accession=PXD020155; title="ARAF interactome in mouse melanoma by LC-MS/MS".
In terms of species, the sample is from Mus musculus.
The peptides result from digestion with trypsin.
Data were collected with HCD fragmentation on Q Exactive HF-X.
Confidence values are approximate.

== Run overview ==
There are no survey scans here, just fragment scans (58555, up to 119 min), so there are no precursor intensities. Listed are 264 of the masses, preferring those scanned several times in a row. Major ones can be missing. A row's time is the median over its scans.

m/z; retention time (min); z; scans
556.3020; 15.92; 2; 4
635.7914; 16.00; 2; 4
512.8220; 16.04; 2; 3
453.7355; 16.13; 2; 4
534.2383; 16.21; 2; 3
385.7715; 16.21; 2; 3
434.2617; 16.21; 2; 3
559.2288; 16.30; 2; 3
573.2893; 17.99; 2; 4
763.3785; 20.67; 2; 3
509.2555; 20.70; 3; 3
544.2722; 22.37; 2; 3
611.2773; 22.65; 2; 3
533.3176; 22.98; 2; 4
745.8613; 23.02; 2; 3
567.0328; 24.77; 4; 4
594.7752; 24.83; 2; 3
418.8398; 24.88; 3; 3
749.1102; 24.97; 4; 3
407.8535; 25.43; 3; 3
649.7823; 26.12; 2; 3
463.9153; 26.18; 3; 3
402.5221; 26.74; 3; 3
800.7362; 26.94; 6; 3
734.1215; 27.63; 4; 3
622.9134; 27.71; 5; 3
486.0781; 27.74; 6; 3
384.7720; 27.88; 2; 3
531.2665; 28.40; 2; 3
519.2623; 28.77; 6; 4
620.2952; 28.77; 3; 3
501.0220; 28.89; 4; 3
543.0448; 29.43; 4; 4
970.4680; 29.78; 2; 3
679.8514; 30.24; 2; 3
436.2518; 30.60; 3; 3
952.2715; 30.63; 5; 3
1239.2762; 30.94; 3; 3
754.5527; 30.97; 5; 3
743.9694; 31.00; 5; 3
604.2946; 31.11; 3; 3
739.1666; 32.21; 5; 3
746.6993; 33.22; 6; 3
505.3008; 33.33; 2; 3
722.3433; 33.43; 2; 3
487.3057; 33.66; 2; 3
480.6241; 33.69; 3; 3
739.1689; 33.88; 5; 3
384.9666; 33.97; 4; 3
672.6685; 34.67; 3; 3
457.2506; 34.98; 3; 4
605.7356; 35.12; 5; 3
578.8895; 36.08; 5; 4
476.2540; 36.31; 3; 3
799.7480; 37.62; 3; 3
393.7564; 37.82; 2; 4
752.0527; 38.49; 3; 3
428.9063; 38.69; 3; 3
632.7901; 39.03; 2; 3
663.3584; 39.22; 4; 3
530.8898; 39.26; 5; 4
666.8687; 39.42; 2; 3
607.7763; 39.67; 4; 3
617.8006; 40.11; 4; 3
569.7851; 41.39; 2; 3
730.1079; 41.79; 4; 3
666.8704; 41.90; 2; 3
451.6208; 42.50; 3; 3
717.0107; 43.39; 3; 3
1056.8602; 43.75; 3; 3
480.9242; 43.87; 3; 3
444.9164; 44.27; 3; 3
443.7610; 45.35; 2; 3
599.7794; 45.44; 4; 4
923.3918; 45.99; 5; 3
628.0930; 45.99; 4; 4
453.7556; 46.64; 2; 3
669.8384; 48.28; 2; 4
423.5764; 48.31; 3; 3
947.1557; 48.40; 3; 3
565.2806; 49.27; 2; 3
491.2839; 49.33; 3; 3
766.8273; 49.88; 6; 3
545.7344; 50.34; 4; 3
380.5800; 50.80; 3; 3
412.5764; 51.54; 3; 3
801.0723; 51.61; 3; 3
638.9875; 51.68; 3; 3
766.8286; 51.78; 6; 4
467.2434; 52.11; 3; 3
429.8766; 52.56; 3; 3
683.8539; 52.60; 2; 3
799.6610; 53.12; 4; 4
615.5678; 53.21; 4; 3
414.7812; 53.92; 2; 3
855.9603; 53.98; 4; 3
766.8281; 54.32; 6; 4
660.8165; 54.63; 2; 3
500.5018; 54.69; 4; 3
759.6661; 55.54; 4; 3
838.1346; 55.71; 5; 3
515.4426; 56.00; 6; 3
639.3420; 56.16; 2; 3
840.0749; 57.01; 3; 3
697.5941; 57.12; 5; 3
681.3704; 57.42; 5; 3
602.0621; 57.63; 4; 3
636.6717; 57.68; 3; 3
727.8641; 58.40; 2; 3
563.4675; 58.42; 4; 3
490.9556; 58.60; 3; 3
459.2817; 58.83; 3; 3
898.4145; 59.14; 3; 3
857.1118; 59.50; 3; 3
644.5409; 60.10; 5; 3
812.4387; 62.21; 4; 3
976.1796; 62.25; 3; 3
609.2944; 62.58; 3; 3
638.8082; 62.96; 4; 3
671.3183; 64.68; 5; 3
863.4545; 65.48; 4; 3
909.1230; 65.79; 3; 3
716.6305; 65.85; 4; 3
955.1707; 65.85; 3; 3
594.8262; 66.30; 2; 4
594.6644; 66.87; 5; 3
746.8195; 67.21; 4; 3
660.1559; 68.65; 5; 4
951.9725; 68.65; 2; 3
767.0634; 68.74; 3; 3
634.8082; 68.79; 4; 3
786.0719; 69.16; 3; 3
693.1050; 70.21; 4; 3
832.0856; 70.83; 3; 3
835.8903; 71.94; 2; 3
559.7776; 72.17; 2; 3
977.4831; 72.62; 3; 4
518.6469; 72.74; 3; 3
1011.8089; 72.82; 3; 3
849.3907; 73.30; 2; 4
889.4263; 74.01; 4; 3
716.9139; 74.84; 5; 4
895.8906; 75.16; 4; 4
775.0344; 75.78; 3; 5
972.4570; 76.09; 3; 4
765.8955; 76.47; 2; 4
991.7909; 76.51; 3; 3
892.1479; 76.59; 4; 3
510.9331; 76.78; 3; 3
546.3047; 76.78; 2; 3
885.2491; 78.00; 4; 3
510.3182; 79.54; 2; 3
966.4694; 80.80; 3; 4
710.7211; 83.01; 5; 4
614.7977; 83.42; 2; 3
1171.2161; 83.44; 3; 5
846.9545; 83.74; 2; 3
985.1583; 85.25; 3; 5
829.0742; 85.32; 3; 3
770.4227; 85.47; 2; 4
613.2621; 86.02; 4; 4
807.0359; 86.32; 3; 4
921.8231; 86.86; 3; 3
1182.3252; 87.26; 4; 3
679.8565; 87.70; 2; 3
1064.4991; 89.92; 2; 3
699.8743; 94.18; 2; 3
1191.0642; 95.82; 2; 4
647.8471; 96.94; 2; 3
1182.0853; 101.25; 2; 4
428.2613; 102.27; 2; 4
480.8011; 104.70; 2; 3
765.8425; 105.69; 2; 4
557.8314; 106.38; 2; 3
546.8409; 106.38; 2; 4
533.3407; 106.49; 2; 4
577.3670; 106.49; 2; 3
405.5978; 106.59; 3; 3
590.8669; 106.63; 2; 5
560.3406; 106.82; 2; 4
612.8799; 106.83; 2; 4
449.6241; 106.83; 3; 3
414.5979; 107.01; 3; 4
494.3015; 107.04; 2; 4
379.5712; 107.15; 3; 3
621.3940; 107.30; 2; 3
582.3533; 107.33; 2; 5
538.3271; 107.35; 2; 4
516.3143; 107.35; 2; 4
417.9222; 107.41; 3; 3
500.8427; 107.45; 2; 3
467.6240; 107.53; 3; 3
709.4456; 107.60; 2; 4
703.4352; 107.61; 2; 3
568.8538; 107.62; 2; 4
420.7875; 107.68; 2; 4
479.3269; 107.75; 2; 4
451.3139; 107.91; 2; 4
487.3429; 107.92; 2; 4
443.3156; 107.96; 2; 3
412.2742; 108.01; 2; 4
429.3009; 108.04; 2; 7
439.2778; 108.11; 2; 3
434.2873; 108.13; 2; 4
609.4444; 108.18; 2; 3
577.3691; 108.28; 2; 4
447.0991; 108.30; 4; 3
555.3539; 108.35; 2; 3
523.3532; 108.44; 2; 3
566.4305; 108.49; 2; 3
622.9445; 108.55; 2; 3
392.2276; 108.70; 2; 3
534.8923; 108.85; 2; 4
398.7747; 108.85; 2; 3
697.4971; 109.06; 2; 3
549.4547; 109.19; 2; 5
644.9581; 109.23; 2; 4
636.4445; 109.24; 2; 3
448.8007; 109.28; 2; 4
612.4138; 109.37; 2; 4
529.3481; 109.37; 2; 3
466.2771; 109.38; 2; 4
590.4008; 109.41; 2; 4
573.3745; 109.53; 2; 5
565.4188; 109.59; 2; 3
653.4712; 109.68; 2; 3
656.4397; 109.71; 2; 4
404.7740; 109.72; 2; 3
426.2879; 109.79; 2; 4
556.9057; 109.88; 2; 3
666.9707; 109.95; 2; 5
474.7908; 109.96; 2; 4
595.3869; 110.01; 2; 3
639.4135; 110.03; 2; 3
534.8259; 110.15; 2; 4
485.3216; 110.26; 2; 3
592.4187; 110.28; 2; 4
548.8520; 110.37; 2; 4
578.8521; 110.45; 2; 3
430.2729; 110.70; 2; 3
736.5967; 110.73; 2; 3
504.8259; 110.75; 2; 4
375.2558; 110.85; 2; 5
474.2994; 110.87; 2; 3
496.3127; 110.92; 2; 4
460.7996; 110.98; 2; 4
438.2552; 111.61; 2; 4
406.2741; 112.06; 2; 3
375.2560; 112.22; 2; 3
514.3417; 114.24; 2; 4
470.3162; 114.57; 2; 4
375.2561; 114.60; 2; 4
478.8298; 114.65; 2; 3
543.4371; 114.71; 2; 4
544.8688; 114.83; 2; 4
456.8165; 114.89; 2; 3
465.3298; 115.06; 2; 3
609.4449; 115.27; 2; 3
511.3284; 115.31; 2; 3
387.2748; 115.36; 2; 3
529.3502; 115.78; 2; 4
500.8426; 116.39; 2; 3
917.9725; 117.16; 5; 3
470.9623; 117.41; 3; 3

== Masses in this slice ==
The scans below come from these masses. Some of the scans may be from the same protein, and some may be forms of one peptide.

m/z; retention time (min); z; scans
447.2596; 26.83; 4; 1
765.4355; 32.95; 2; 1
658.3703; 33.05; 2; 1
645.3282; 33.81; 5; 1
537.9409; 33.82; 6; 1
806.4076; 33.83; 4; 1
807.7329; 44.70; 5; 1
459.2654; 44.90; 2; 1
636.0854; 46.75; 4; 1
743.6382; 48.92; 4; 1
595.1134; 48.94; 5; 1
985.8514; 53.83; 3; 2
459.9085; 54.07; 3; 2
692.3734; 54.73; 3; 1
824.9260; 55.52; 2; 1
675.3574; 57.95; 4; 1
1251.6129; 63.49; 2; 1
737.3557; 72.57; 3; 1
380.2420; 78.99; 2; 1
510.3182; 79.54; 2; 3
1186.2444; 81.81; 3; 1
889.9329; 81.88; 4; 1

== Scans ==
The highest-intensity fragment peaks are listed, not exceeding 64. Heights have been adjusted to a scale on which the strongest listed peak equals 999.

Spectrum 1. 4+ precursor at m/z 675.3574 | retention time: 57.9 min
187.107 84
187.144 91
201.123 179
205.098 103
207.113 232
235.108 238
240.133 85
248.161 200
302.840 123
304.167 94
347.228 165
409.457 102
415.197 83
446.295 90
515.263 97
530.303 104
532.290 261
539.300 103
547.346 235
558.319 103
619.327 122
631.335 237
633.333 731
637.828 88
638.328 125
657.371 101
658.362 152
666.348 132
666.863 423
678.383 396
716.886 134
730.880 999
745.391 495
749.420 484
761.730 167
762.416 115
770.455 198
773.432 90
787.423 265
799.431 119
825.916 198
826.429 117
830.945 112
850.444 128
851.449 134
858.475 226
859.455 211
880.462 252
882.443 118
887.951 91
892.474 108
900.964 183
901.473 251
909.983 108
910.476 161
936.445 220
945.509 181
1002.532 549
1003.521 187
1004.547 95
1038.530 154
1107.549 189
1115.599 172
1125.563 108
Assignment: SVQVSRLPHAGEAQLSGTMAMTVVTK (high)
From: Phosphofurin acidic cluster sorting protein 1 (Pacs1, Q8K212)
Matched peaks: b(2) 187.107 | int. LS 201.123 | y(2) 248.161 | y(3) 347.228 | y(4) 446.295 | y(5) 547.346 | b(12) 2+ 631.335 | b(6) 657.371 | b(13) 2+ 666.863 | y(6) 678.383 | b(14) 2+ 730.880 | y(7) 749.420 | b(7) 770.455 | b(15) 2+ 787.423 | b(16) 2+ 830.945 | b(17)-H2O 2+ 850.444 | b(25) 3+ 851.449 | b(17) 2+ 859.455 | y(8) 880.462 | b(18)-H2O 2+ 900.964 | b(18)-NH3 2+ 901.473 | b(18) 2+ 909.983 | b(9) 1004.547 | y(10) 1038.530 | y(11)-H2O 1107.549 | b(11)-NH3 1115.599 | y(11) 1125.563
Likely also present: SFLGSISQQNIR (2+, m/z 675.36): b(2) 235.108 | y(4) 530.303 | y(5) 658.362 | y(6) 745.391 | y(7) 858.475 | y(8) 945.509 | y(9) 1002.532

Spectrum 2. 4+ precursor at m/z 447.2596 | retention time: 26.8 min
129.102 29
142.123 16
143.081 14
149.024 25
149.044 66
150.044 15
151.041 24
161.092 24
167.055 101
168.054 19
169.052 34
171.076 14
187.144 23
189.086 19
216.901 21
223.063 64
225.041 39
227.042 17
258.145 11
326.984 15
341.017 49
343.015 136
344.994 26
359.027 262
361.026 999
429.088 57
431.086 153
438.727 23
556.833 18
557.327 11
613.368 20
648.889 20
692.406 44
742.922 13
Assignment: LTSTSAITRQPNIKQK (fairly high)
From: Phosphofurin acidic cluster sorting protein 1 (Pacs1, Q8K212)
Matched peaks: y(1)-H2O 129.102 | a(2) 187.144 | y(2)-NH3 258.145 | y(9) 2+ 556.833 | y(10) 2+ 613.368 | y(11) 2+ 648.889 | y(12) 2+ 692.406 | y(13) 2+ 742.922

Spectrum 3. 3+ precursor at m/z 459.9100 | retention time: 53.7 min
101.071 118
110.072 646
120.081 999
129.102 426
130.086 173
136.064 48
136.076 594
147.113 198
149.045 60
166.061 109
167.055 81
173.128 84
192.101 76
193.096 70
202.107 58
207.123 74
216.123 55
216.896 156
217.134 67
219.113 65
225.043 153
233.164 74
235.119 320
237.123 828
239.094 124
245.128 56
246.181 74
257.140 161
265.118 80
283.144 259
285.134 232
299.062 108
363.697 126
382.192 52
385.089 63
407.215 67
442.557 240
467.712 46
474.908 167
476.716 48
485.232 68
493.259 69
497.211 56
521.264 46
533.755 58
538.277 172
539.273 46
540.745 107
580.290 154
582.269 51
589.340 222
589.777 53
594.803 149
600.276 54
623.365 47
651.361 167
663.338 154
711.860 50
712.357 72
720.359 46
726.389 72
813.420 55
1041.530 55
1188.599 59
Assignment: HFPVGLFSGSKTT (high)
From: Phosphofurin acidic cluster sorting protein 1 (Pacs1, Q8K212)
Matched peaks: immonium H 110.072 | immonium F 120.081 | a(2) 257.140 | b(2) 285.134 | b(3) 382.192 | y(5) 493.259 | b(5) 538.277 | y(6) 580.290 | a(6) 623.365 | b(6) 651.361

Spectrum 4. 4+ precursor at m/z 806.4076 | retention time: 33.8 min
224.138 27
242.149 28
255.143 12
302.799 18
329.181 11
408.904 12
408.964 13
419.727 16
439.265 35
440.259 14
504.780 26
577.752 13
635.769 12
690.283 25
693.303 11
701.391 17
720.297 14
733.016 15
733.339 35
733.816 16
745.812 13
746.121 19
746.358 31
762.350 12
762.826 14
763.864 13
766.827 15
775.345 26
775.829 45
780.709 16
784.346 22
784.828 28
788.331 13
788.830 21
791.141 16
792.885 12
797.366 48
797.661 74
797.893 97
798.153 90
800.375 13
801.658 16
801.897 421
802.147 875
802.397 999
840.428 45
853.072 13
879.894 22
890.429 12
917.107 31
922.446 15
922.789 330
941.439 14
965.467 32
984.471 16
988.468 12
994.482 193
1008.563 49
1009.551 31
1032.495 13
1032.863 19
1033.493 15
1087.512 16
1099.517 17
Assignment: QLSKPLSERTNSSDSERSPDLGHSTQIPR (fairly high)
From: Phosphofurin acidic cluster sorting protein 1 (Pacs1, Q8K212)
Matched peaks: b(2)-H2O 224.138 | b(2) 242.149 | y(2)-NH3 255.143 | b(3) 329.181 | y(7) 2+ 419.727 | b(4)-H2O 439.265 | y(9) 2+ 504.780 | y(6) 701.391 | y(27) 4+ 746.121 | b(14)-NH3 2+ 763.864 | y(21) 3+ 780.709 | precursor-H2O 4+ 801.897 | precursor-NH3 4+ 802.147 | precursor-NH3 4+ 13C 802.397 | y(15) 2+ 840.428 | y(24) 3+ 890.429 | y(25) 3+ 922.789 | y(17) 2+ 941.439 | y(26) 3+ 965.467 | b(27) 3+ 984.471 | y(27) 3+ 994.482 | y(9) 1008.563 | y(19)-NH3 2+ 1033.493 | b(20)-NH3 2+ 1099.517

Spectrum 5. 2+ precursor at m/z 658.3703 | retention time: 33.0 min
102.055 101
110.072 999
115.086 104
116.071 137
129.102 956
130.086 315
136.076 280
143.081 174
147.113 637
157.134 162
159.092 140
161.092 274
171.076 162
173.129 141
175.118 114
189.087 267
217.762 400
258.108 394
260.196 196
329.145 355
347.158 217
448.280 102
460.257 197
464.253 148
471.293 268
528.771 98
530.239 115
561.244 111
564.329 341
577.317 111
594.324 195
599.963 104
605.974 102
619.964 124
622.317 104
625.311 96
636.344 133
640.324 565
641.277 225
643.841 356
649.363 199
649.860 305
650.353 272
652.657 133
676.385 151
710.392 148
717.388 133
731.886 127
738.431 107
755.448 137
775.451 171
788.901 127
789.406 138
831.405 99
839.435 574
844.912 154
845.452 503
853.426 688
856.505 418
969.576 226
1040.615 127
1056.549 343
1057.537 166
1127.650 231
Assignment: STSAITRQPNIK (high)
From: Phosphofurin acidic cluster sorting protein 1 (Pacs1, Q8K212)
Matched peaks: y(1)-H2O 129.102 | y(1)-NH3 130.086 | y(1) 147.113 | a(2) 161.092 | b(2)-H2O 171.076 | b(2) 189.087 | b(3)-H2O 258.108 | y(2) 260.196 | b(4)-H2O 329.145 | b(4) 347.158 | y(4) 471.293 | b(10) 2+ 528.771 | y(10) 2+ 564.329 | precursor-H2O 2+ 649.363 | precursor-NH3 2+ 649.860 | b(7) 717.388 | y(6)-NH3 738.431 | y(6) 755.448 | b(8) 845.452 | y(7) 856.505 | y(8) 969.576 | y(9) 1040.615 | b(10) 1056.549 | y(10) 1127.650

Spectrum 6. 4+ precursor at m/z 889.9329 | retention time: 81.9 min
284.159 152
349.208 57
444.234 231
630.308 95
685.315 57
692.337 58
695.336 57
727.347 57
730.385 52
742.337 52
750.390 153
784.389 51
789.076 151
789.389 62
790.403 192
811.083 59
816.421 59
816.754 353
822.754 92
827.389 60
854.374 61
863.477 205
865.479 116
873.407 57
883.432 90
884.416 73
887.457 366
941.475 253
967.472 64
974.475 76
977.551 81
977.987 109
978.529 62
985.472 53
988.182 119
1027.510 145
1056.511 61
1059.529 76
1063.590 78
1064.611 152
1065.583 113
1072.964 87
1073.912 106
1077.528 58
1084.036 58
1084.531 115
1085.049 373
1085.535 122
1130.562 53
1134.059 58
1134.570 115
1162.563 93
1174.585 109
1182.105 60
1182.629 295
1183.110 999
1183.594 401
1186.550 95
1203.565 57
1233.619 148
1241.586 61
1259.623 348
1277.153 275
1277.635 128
Assignment: VGLVEDSPSTAGDGDDSPVVSLTVPSTSPPSSSGLSR (low)
From: Phosphofurin acidic cluster sorting protein 1 (Pacs1, Q8K212), if the peptide is right
Matched peaks: int. SPV 284.159 | y(9) 2+ 444.234 | y(13) 2+ 630.308 | y(15) 2+ 730.385 | y(8) 790.403 | y(9) 887.457 | b(10)-H2O 967.472 | y(10) 974.475 | b(10) 985.472 | b(11) 1056.511 | y(12) 1162.563 | y(13) 1259.623 | y(27)-H2O 2+ 1277.635

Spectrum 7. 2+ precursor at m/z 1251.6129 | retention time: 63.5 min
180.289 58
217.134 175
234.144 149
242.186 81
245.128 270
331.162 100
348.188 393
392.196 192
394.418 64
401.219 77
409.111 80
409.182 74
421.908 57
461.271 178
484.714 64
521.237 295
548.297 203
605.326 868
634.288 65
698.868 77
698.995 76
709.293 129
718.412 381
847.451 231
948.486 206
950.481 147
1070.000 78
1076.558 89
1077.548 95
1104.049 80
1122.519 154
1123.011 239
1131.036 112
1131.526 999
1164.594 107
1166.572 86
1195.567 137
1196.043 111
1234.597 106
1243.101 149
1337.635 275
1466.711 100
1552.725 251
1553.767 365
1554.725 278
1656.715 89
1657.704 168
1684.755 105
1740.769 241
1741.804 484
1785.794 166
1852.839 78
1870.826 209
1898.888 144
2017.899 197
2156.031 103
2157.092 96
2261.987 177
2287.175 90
Assignment: LKPFFEGMSQSSSQTEIGSLNSK (high)
From: Phosphofurin acidic cluster sorting protein 1 (Pacs1, Q8K212)
Matched peaks: int. PF-CO 217.134 | y(2) 234.144 | b(2) 242.186 | int. PF 245.128 | y(3)-NH3 331.162 | y(3) 348.188 | int. PFF 392.196 | y(4) 461.271 | int. PFFE 521.237 | y(5) 548.297 | y(6) 605.326 | y(7) 718.412 | y(8) 847.451 | y(9) 948.486 | b(8) 950.481 | y(10) 1076.558 | y(21)-NH3 2+ 1122.519 | y(21)-NH3 2+ 13C 1123.011 | y(21) 2+ 1131.036 | b(11)-H2O 1234.597 | precursor-NH3 2+ 1243.101 | y(13) 1337.635 | y(15) 1552.725 | b(14) 1554.725 | y(18)-NH3 1852.839

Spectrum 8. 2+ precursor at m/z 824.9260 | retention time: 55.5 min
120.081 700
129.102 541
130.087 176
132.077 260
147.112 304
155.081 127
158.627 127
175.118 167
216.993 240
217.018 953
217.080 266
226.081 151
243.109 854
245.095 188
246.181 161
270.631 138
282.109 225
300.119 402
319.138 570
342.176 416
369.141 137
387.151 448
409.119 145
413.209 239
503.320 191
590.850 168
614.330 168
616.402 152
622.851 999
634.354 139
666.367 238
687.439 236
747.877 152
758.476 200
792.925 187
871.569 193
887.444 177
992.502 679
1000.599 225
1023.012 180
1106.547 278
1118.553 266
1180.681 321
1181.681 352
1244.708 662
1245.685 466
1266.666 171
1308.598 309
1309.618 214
Assignment: DTTSPM(ox)ELAALEKVK (high)
From: Phosphofurin acidic cluster sorting protein 1 (Pacs1, Q8K212)
Matched peaks: y(1)-H2O 129.102 | y(1)-NH3 130.087 | y(1) 147.112 | b(2) 217.080 | y(2) 246.181 | b(3)-H2O 300.119 | b(4)-H2O 387.151 | y(4) 503.320 | y(11)-CH4SO 2+ 590.850 | y(11)-NH3 2+ 614.330 | y(5) 616.402 | y(11) 2+ 622.851 | y(12) 2+ 666.367 | y(6) 687.439 | y(7) 758.476 | precursor-CH4SO 2+ 792.925 | y(8) 871.569 | y(9) 1000.599 | y(11) 1244.708

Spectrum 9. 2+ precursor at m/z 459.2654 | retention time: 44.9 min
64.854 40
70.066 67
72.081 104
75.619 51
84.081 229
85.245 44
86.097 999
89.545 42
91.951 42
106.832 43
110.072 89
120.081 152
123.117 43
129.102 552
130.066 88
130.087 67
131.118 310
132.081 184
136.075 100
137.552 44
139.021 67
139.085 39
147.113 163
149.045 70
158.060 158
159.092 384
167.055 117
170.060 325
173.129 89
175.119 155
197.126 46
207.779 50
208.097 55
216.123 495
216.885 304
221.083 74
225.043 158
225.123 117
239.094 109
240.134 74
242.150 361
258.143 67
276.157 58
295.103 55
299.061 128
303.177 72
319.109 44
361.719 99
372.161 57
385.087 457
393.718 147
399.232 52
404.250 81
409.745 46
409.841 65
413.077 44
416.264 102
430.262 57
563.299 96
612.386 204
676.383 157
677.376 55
Assignment: LQIM(ox)LQR (fairly high)
From: Phosphofurin acidic cluster sorting protein 1 (Pacs1, Q8K212) (or a close relative)
Matched peaks: immonium L/I 86.097 | y(1) 175.119 | b(2)-NH3 225.123 | b(2) 242.150 | y(2) 303.177 | y(3)-NH3 399.232 | y(3) 416.264 | y(4) 563.299 | y(5)-CH4SO 612.386 | y(5) 676.383

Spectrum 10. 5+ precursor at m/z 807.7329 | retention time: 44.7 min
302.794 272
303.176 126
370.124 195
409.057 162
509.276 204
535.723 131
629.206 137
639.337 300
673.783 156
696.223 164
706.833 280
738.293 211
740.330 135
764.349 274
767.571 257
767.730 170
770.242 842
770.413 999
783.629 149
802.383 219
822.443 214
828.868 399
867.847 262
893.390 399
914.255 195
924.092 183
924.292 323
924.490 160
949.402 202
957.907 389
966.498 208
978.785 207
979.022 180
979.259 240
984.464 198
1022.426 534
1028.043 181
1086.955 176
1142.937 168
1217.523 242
Assignment: NVM(ox)YLHQEGEEEEEEEEEEEDGEEIEQEHEGKK (fairly high)
From: SPRY domain containing 3 (Spryd3, E9Q9B3)
Matched peaks: b(11) 2+ 673.783 | y(12) 2+ 706.833 | y(13) 2+ 764.349 | y(14) 2+ 828.868 | y(15) 2+ 893.390 | y(16)-NH3 2+ 949.402 | y(16) 2+ 957.907 | y(8) 984.464 | y(17) 2+ 1022.426 | y(18) 2+ 1086.955 | b(10) 1217.523

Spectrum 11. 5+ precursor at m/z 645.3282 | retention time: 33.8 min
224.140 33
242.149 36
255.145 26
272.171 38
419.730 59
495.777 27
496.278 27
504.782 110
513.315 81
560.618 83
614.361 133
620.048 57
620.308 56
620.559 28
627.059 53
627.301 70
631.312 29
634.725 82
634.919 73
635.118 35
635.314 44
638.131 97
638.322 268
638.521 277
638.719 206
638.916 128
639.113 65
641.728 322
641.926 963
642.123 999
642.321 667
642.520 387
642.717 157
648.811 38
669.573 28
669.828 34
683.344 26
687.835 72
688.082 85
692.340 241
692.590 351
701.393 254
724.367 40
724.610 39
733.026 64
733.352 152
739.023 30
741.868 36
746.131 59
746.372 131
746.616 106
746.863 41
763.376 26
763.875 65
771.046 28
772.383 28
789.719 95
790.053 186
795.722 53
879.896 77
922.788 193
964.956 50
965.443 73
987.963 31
The same neutral mass as scan 4, at another charge and at about the same time. Shared peaks include that scan's b(2), y(6), y(7) 2+, y(9) 2+ and y(25) 3+.
Assignment: QLSKPLSERTNSSDSERSPDLGHSTQIPR (fairly high)
From: Phosphofurin acidic cluster sorting protein 1 (Pacs1, Q8K212)
Matched peaks: b(2)-H2O 224.140 | b(2) 242.149 | y(2)-NH3 255.145 | y(2) 272.171 | y(7) 2+ 419.730 | y(9)-H2O 2+ 495.777 | y(9)-H2O 2+ 13C 496.278 | y(9) 2+ 504.782 | y(4) 513.315 | y(15) 3+ 560.618 | y(5) 614.361 | precursor-H2O 5+ 641.728 | precursor-NH3 5+ 641.926 | precursor-NH3 5+ 13C 642.123 | precursor-NH3 5+ 13C2 642.321 | precursor-NH3 5+ 13C3 642.520 | y(6) 701.393 | b(20) 3+ 739.023 | b(14)-H2O 2+ 763.376 | b(14)-NH3 2+ 763.875 | b(14) 2+ 772.383 | b(22) 3+ 795.722 | y(25) 3+ 922.788

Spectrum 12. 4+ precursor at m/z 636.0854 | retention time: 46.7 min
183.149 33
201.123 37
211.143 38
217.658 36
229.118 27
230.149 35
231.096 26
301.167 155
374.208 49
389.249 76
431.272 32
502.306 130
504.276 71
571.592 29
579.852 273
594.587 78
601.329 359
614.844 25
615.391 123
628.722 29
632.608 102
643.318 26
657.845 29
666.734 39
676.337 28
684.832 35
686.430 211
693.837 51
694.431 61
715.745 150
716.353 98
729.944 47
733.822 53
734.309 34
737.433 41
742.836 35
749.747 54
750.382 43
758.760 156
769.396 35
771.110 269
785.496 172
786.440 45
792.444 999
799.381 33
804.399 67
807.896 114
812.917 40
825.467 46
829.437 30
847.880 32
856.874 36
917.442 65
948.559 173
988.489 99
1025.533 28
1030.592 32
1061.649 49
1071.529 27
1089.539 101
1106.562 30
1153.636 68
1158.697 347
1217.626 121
Assignment: LPHAGEAQLSGTMAMTVVTKEKNK (fairly high)
From: Phosphofurin acidic cluster sorting protein 1 (Pacs1, Q8K212)
Matched peaks: a(2) 183.149 | b(2) 211.143 | y(3) 389.249 | b(7) 676.337 | y(14) 2+ 769.396 | b(8) 804.399 | y(15) 2+ 812.917

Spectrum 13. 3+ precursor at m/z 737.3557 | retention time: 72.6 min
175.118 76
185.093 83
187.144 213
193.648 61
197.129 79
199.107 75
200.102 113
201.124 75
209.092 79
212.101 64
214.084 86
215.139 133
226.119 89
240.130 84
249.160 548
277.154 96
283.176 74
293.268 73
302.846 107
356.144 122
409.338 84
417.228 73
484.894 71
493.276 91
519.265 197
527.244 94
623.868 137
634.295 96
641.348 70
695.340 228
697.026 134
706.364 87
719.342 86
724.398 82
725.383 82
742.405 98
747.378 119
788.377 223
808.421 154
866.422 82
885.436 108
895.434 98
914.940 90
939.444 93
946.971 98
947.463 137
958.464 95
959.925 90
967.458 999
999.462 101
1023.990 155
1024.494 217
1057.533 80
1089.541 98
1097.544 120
Assignment: YLGSVDSRYSSTFLDSAWR (fairly high)
From: Phosphofurin acidic cluster sorting protein 1 (Pacs1, Q8K212)
Matched peaks: y(1) 175.118 | a(2) 249.160 | b(2) 277.154 | y(4) 519.265 | y(5) 634.295 | y(6) 747.378 | y(13) 2+ 788.377 | y(15) 2+ 895.434 | y(17)-H2O 2+ 958.464 | y(17) 2+ 967.458 | y(18) 2+ 1023.990 | y(18) 2+ 13C 1024.494
Likely also present: QSKPVTTPEEIAQVATISANGDKDIGNIISDAM(ox)KK (5+, m/z 737.99): y(4) 493.276 | y(6) 695.340 | b(7) 742.405 | y(7) 808.421 | b(10) 1097.544

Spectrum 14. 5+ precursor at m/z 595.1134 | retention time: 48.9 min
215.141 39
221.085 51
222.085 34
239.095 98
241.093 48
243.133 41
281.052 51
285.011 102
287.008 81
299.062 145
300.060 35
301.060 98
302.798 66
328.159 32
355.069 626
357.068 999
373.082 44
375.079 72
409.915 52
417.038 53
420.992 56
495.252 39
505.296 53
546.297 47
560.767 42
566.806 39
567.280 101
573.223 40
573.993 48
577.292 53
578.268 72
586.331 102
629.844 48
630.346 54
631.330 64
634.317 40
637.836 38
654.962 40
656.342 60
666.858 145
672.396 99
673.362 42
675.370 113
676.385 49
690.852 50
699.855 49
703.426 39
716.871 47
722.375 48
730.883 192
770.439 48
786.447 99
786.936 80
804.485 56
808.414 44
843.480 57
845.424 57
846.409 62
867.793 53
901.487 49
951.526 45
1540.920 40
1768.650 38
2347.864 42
Relative to scan 1, this peptide measures about 273.13 Da heavier. The peaks in common include that scan's b(7), b(12) 2+, b(13) 2+ and b(14) 2+. Moved by the same mass: scan 1's y(6) to 951.526 (y(8) here).
Assignment: SVQVSRLPHAGEAQLSGTMAM(ox)TVVTKEK (medium); alternatively SVQVSRLPHAGEAQLSGTM(ox)AMTVVTKEK (very low)
Same sequence; the site is what is uncertain.
From: Phosphofurin acidic cluster sorting protein 1 (Pacs1, Q8K212)
Matched peaks (top candidate): y(4) 505.296 | b(11) 2+ 566.806 | y(10) 2+ 577.292 | b(12) 2+ 631.330 | y(12) 2+ 656.342 | b(13) 2+ 666.858 | y(13)-H2O 2+ 690.852 | y(13) 2+ 699.855 | y(6) 703.426 | b(14)-NH3 2+ 722.375 | b(14) 2+ 730.883 | b(7) 770.439 | y(7) 804.485 | y(8) 951.526

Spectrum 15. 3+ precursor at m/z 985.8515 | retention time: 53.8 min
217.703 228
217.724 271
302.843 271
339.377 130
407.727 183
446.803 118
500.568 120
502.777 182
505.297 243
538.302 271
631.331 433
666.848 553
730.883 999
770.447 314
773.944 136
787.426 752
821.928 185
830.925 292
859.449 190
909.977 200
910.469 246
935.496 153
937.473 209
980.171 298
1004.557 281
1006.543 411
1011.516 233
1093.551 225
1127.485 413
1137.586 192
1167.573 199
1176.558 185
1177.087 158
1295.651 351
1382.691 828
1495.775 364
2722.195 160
Relative to scan 1, this peptide measures about 257.13 Da heavier. The peaks in common include scan 1's b(7), b(9), b(12) 2+, b(13) 2+, b(14) 2+, b(15) 2+, b(17) 2+ and b(18) 2+. Shifted by that mass: scan 1's y(2) to 505.297 (y(4) here), y(7) to 1006.543 (y(9) here), y(8) to 1137.586 (y(10) here), y(10) to 1295.651 (y(12) here), y(11) to 1382.691 (y(13) here).
Assignment: SVQVSRLPHAGEAQLSGTMAMTVVTKEK (fairly high)
From: Phosphofurin acidic cluster sorting protein 1 (Pacs1, Q8K212)
Matched peaks: b(9) 2+ 502.777 | y(4) 505.297 | b(10) 2+ 538.302 | b(12) 2+ 631.331 | b(13) 2+ 666.848 | b(14) 2+ 730.883 | b(7) 770.447 | b(15) 2+ 787.426 | b(16)-H2O 2+ 821.928 | b(16) 2+ 830.925 | b(17) 2+ 859.449 | b(18) 2+ 909.977 | precursor-NH3 3+ 980.171 | b(9) 1004.557 | y(9) 1006.543 | y(21) 2+ 1093.551 | y(10) 1137.586 | b(23)-H2O 2+ 1167.573 | y(12) 1295.651 | y(13) 1382.691 | y(14) 1495.775

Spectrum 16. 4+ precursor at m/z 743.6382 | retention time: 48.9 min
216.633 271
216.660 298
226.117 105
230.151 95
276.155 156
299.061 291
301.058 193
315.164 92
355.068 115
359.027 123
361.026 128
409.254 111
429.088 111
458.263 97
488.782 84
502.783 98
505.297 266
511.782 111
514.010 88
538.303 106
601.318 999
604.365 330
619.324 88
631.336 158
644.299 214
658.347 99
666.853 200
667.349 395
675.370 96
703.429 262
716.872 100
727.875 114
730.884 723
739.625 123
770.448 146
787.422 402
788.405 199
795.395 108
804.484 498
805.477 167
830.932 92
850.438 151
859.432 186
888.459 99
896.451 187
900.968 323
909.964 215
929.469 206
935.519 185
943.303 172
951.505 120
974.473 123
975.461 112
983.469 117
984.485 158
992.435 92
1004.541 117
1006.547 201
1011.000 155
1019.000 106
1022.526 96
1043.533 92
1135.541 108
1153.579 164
Compared with scan 15, the neutral mass is about 15.99 Da heavier. Shared peaks include that scan's b(12) 2+, b(13) 2+, b(14) 2+, b(15) 2+, b(16) 2+, b(18) 2+, y(4) and y(9). Moved by the same mass: scan 15's y(10) to 1153.579.
Assignment: SVQVSRLPHAGEAQLSGTM(ox)AMTVVTKEK (medium); alternatively SVQVSRLPHAGEAQLSGTMAM(ox)TVVTKEK (very low)
Same sequence; the site is what is uncertain.
From: Phosphofurin acidic cluster sorting protein 1 (Pacs1, Q8K212)
Matched peaks (top candidate): int. TK 230.151 | y(2) 276.155 | b(3) 315.164 | b(9) 2+ 502.783 | y(4) 505.297 | b(10) 2+ 538.303 | y(5) 604.365 | b(12) 2+ 631.336 | b(13)-NH3 2+ 658.347 | b(13) 2+ 666.853 | y(6) 703.429 | b(14) 2+ 730.884 | b(7) 770.448 | b(15) 2+ 787.422 | y(7) 804.484 | b(16) 2+ 830.932 | b(17)-H2O 2+ 850.438 | b(18)-H2O 2+ 900.968 | b(18) 2+ 909.964 | y(8) 935.519 | b(19)-H2O 2+ 974.473 | y(19) 2+ 984.485 | y(9) 1006.547 | b(20) 2+ 1019.000 | y(10) 1153.579

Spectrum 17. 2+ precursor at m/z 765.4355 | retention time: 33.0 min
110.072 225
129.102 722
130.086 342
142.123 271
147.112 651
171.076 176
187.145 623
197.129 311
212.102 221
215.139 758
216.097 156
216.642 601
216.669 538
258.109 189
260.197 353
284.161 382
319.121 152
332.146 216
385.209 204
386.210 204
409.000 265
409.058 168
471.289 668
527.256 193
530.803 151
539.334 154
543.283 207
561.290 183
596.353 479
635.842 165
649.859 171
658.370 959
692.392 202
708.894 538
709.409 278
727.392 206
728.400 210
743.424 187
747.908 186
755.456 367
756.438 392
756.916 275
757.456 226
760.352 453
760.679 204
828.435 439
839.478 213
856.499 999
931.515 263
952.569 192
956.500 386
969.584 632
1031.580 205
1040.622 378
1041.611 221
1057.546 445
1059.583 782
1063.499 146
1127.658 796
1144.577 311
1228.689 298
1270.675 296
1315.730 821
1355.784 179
Relative to scan 5, the neutral mass is about 214.13 Da heavier. Recurring here: scan 5's y(1), y(2), y(4), y(6), y(7), y(8), y(9) and y(10). Moved by the same mass, divided by the ion's charge: scan 5's b(4) to 561.290 (b(6) here), b(7) to 931.515 (b(9) here), b(8) to 1059.583 (b(10) here), b(10) to 1270.675 (b(12) here), b(10) 2+ to 635.842 (b(12) 2+ here).
Assignment: LTSTSAITRQPNIK (high)
From: Phosphofurin acidic cluster sorting protein 1 (Pacs1, Q8K212)
Matched peaks: y(1)-H2O 129.102 | y(1)-NH3 130.086 | y(1) 147.112 | a(2) 187.145 | b(2)-H2O 197.129 | int. PN 212.102 | b(2) 215.139 | y(2) 260.197 | b(3)-H2O 284.161 | b(4)-H2O 385.209 | y(4) 471.289 | b(6)-H2O 543.283 | b(6) 561.290 | b(12) 2+ 635.842 | y(12)-NH3 2+ 649.859 | y(12) 2+ 658.370 | b(13) 2+ 692.392 | y(13) 2+ 708.894 | y(6) 755.456 | precursor-H2O 2+ 756.438 | precursor-NH3 2+ 756.916 | y(7)-NH3 839.478 | y(7) 856.499 | b(9) 931.515 | y(8)-NH3 952.569 | y(8) 969.584 | a(10) 1031.580 | y(9) 1040.622 | b(10) 1059.583 | y(10) 1127.658 | y(11) 1228.689 | b(12) 1270.675 | y(12) 1315.730

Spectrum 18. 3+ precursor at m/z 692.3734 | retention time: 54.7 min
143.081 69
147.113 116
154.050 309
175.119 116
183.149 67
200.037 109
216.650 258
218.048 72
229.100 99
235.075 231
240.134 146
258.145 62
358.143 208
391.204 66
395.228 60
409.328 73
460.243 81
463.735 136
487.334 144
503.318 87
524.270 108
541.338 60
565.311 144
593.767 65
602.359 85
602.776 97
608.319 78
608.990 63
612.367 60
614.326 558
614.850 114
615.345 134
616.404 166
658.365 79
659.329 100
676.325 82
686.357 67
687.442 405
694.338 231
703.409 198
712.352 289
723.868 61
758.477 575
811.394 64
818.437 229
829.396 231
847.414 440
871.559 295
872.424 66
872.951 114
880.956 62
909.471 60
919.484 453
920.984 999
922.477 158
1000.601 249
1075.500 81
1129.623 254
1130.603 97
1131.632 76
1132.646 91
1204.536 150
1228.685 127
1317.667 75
Compared with scan 8, this peptide measures about 426.26 Da heavier. Recurring here: that scan's y(1), y(4), y(5), y(6), y(7), y(8) and y(9).
Assignment: GSLGKDTTSPMELAALEKVK (high)
From: Phosphofurin acidic cluster sorting protein 1 (Pacs1, Q8K212)
Matched peaks: y(1) 147.113 | b(3)-H2O 240.134 | b(3) 258.145 | int. PME 358.143 | b(10)-H2O 2+ 463.735 | y(4) 503.318 | b(12)-H2O 2+ 593.767 | b(12) 2+ 602.776 | y(11) 2+ 614.850 | y(5) 616.404 | y(12) 2+ 658.365 | b(7) 659.329 | precursor-H2O 3+ 686.357 | y(6) 687.442 | y(7) 758.477 | b(9)-H2O 829.396 | b(9) 847.414 | y(8) 871.559 | y(17) 2+ 909.471 | y(9) 1000.601 | b(11) 1075.500 | y(10) 1131.632 | b(12) 1204.536 | y(11) 1228.685
Likely also present: SM(ox)PPSLETSPITDTDLAKR (3+, m/z 692.35): y(1) 175.119 | b(2) 235.075 | y(4) 487.334 | y(5) 602.359 | y(6) 703.409 | y(7) 818.437 | y(8) 919.484 | y(10) 1129.623

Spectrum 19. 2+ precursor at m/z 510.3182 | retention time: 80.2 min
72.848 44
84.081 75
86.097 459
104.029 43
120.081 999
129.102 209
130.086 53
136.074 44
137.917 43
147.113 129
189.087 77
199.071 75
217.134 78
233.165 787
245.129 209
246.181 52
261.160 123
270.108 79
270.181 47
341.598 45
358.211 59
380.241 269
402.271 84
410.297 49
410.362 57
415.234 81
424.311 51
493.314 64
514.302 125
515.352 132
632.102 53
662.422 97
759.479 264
Assignment: FIPFIGVVK (high)
From: Phosphofurin acidic cluster sorting protein 1 (Pacs1, Q8K212)
Matched peaks: immonium K-NH3 84.081 | immonium L/I 86.097 | immonium F 120.081 | y(1)-H2O 129.102 | y(1)-NH3 130.086 | y(1) 147.113 | int. PF-CO 217.134 | a(2) 233.165 | int. PF 245.129 | y(2) 246.181 | b(2) 261.160 | int. IGV 270.181 | b(3) 358.211 | y(7) 2+ 380.241 | y(4) 402.271 | int. PFIG 415.234 | int. PFIGV 514.302 | y(5) 515.352 | y(6) 662.422 | y(7) 759.479

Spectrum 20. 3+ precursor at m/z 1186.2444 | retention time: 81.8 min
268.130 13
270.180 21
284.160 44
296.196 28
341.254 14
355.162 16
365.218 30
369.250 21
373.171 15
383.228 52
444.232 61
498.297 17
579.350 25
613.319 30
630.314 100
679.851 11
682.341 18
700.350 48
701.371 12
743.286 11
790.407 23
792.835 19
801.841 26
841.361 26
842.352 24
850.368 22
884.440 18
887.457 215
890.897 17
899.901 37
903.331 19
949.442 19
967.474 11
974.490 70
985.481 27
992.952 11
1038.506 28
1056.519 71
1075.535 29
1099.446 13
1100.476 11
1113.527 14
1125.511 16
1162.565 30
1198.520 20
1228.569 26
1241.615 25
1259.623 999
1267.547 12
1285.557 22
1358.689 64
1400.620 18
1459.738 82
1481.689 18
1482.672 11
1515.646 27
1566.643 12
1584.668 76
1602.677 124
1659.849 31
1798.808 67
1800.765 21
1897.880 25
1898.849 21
Assignment: VGLVEDSPSTAGDGDDSPVVSLTVPSTSPPSSSGLSR (high)
From: Phosphofurin acidic cluster sorting protein 1 (Pacs1, Q8K212)
Matched peaks: b(3) 270.180 | int. SPV 284.160 | int. PVV 296.196 | a(4) 341.254 | b(4) 369.250 | int. SPST 373.171 | int. SPVV 383.228 | y(9) 2+ 444.232 | b(5) 498.297 | b(6) 613.319 | y(13) 2+ 630.314 | y(14) 2+ 679.851 | b(7)-H2O 682.341 | b(7) 700.350 | y(8) 790.407 | b(9) 884.440 | y(9) 887.457 | b(10)-H2O 967.474 | y(10) 974.490 | b(10) 985.481 | b(11)-H2O 1038.506 | b(11) 1056.519 | y(11) 1075.535 | y(12) 1162.565 | b(13) 1228.569 | y(13)-H2O 1241.615 | y(13) 1259.623 | y(14) 1358.689 | b(15) 1400.620 | y(15) 1459.738 | b(16) 1515.646 | b(17)-H2O 1584.668 | b(17) 1602.677 | y(17) 1659.849 | b(19) 1798.808 | b(20) 1897.880

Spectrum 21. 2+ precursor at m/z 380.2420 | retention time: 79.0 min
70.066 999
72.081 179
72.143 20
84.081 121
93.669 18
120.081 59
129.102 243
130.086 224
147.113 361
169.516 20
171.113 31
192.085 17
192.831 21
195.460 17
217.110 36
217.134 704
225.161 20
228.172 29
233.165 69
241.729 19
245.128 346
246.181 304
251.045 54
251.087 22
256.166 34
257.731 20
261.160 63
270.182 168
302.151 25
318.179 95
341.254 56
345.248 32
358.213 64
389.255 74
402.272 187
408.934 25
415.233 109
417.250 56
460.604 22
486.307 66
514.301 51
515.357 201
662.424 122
Against scan 19, this peptide measures about 260.15 Da lighter. The peaks in common include scan 19's y(1), y(2), y(4), y(5) and y(6).
Assignment: PFIGVVK (high)
From: Phosphofurin acidic cluster sorting protein 1 (Pacs1, Q8K212)
Matched peaks: immonium P 70.066 | immonium V 72.081 | immonium K-NH3 84.081 | immonium F 120.081 | y(1)-H2O 129.102 | y(1)-NH3 130.086 | y(1) 147.113 | int. IG 171.113 | a(2) 217.134 | y(2)-H2O 228.172 | int. FI-CO 233.165 | b(2) 245.128 | y(2) 246.181 | int. GVV 256.166 | int. FI 261.160 | int. IGV 270.182 | int. FIG 318.179 | y(3) 345.248 | b(3) 358.213 | y(4) 402.272 | b(4) 415.233 | int. FIGV 417.250 | a(5) 486.307 | b(5) 514.301 | y(5) 515.357 | y(6) 662.424

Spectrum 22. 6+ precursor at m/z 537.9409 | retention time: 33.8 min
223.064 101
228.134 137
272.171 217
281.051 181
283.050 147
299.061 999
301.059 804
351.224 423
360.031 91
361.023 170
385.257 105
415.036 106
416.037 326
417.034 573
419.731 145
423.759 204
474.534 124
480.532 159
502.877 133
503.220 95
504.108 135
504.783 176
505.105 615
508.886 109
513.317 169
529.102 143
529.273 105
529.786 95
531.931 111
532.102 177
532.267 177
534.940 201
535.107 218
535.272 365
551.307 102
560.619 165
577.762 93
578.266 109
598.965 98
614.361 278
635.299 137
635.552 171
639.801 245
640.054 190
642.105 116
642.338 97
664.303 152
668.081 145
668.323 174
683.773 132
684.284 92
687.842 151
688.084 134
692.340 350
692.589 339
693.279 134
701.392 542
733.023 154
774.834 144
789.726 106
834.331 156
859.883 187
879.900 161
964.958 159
The same neutral mass as scan 4, at another charge and at about the same time. The peaks in common include scan 4's y(6), y(7) 2+ and y(9) 2+.
Assignment: QLSKPLSERTNSSDSERSPDLGHSTQIPR (fairly high)
From: Phosphofurin acidic cluster sorting protein 1 (Pacs1, Q8K212)
Matched peaks: y(2) 272.171 | y(3) 385.257 | y(7) 2+ 419.731 | y(9) 2+ 504.783 | y(4) 513.317 | precursor-H2O 6+ 534.940 | precursor-NH3 6+ 535.107 | precursor-NH3 6+ 13C 535.272 | y(15) 3+ 560.619 | y(16) 3+ 598.965 | y(5) 614.361 | b(18) 3+ 668.323 | y(6) 701.392

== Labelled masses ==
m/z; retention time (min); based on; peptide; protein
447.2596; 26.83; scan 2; LTSTSAITRQPNIKQK; Pacs1
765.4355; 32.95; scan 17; LTSTSAITRQPNIK; Pacs1
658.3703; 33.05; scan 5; STSAITRQPNIK; Pacs1
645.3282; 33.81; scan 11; QLSKPLSERTNSSDSERSPDLGHSTQIPR; Pacs1
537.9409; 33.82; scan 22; QLSKPLSERTNSSDSERSPDLGHSTQIPR; Pacs1
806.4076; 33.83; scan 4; QLSKPLSERTNSSDSERSPDLGHSTQIPR; Pacs1
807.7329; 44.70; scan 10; NVM(ox)YLHQEGEEEEEEEEEEEDGEEIEQEHEGKK; Spryd3
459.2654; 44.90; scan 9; LQIM(ox)LQR; Pacs1 (or a close relative)
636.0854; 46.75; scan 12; LPHAGEAQLSGTMAMTVVTKEKNK; Pacs1
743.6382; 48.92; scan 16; SVQVSRLPHAGEAQLSGTM(ox)AMTVVTKEK (site uncertain); Pacs1
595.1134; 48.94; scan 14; SVQVSRLPHAGEAQLSGTMAM(ox)TVVTKEK (site uncertain); Pacs1
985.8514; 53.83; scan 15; SVQVSRLPHAGEAQLSGTMAMTVVTKEK; Pacs1
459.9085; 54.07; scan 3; HFPVGLFSGSKTT; Pacs1
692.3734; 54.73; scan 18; GSLGKDTTSPMELAALEKVK; Pacs1
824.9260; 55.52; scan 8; DTTSPM(ox)ELAALEKVK; Pacs1
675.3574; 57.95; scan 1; SVQVSRLPHAGEAQLSGTMAMTVVTK; Pacs1
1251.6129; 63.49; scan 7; LKPFFEGMSQSSSQTEIGSLNSK; Pacs1
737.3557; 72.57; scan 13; YLGSVDSRYSSTFLDSAWR; Pacs1
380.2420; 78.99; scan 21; PFIGVVK; Pacs1
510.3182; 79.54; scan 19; FIPFIGVVK; Pacs1
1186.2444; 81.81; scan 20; VGLVEDSPSTAGDGDDSPVVSLTVPSTSPPSSSGLSR; Pacs1
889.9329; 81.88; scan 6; VGLVEDSPSTAGDGDDSPVVSLTVPSTSPPSSSGLSR (uncertain); Pacs1, if the peptide is right

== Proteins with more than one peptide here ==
- Scans 1, 2, 3, 4, 5, 7, 8, 9, 11, 12, 13, 14, 15, 16, 17, 18, 19, 20, 21 and 22: 16 peptides of Phosphofurin acidic cluster sorting protein 1 (Pacs1, Q8K212). These scans cover residues 188-194, 316-331, 397-439, 515-543, 670-688, 743-788, 853-882 and 949-961 of its 961 residues. 1 of the peptides could also come from a close relative. Scan 6 may belong here too.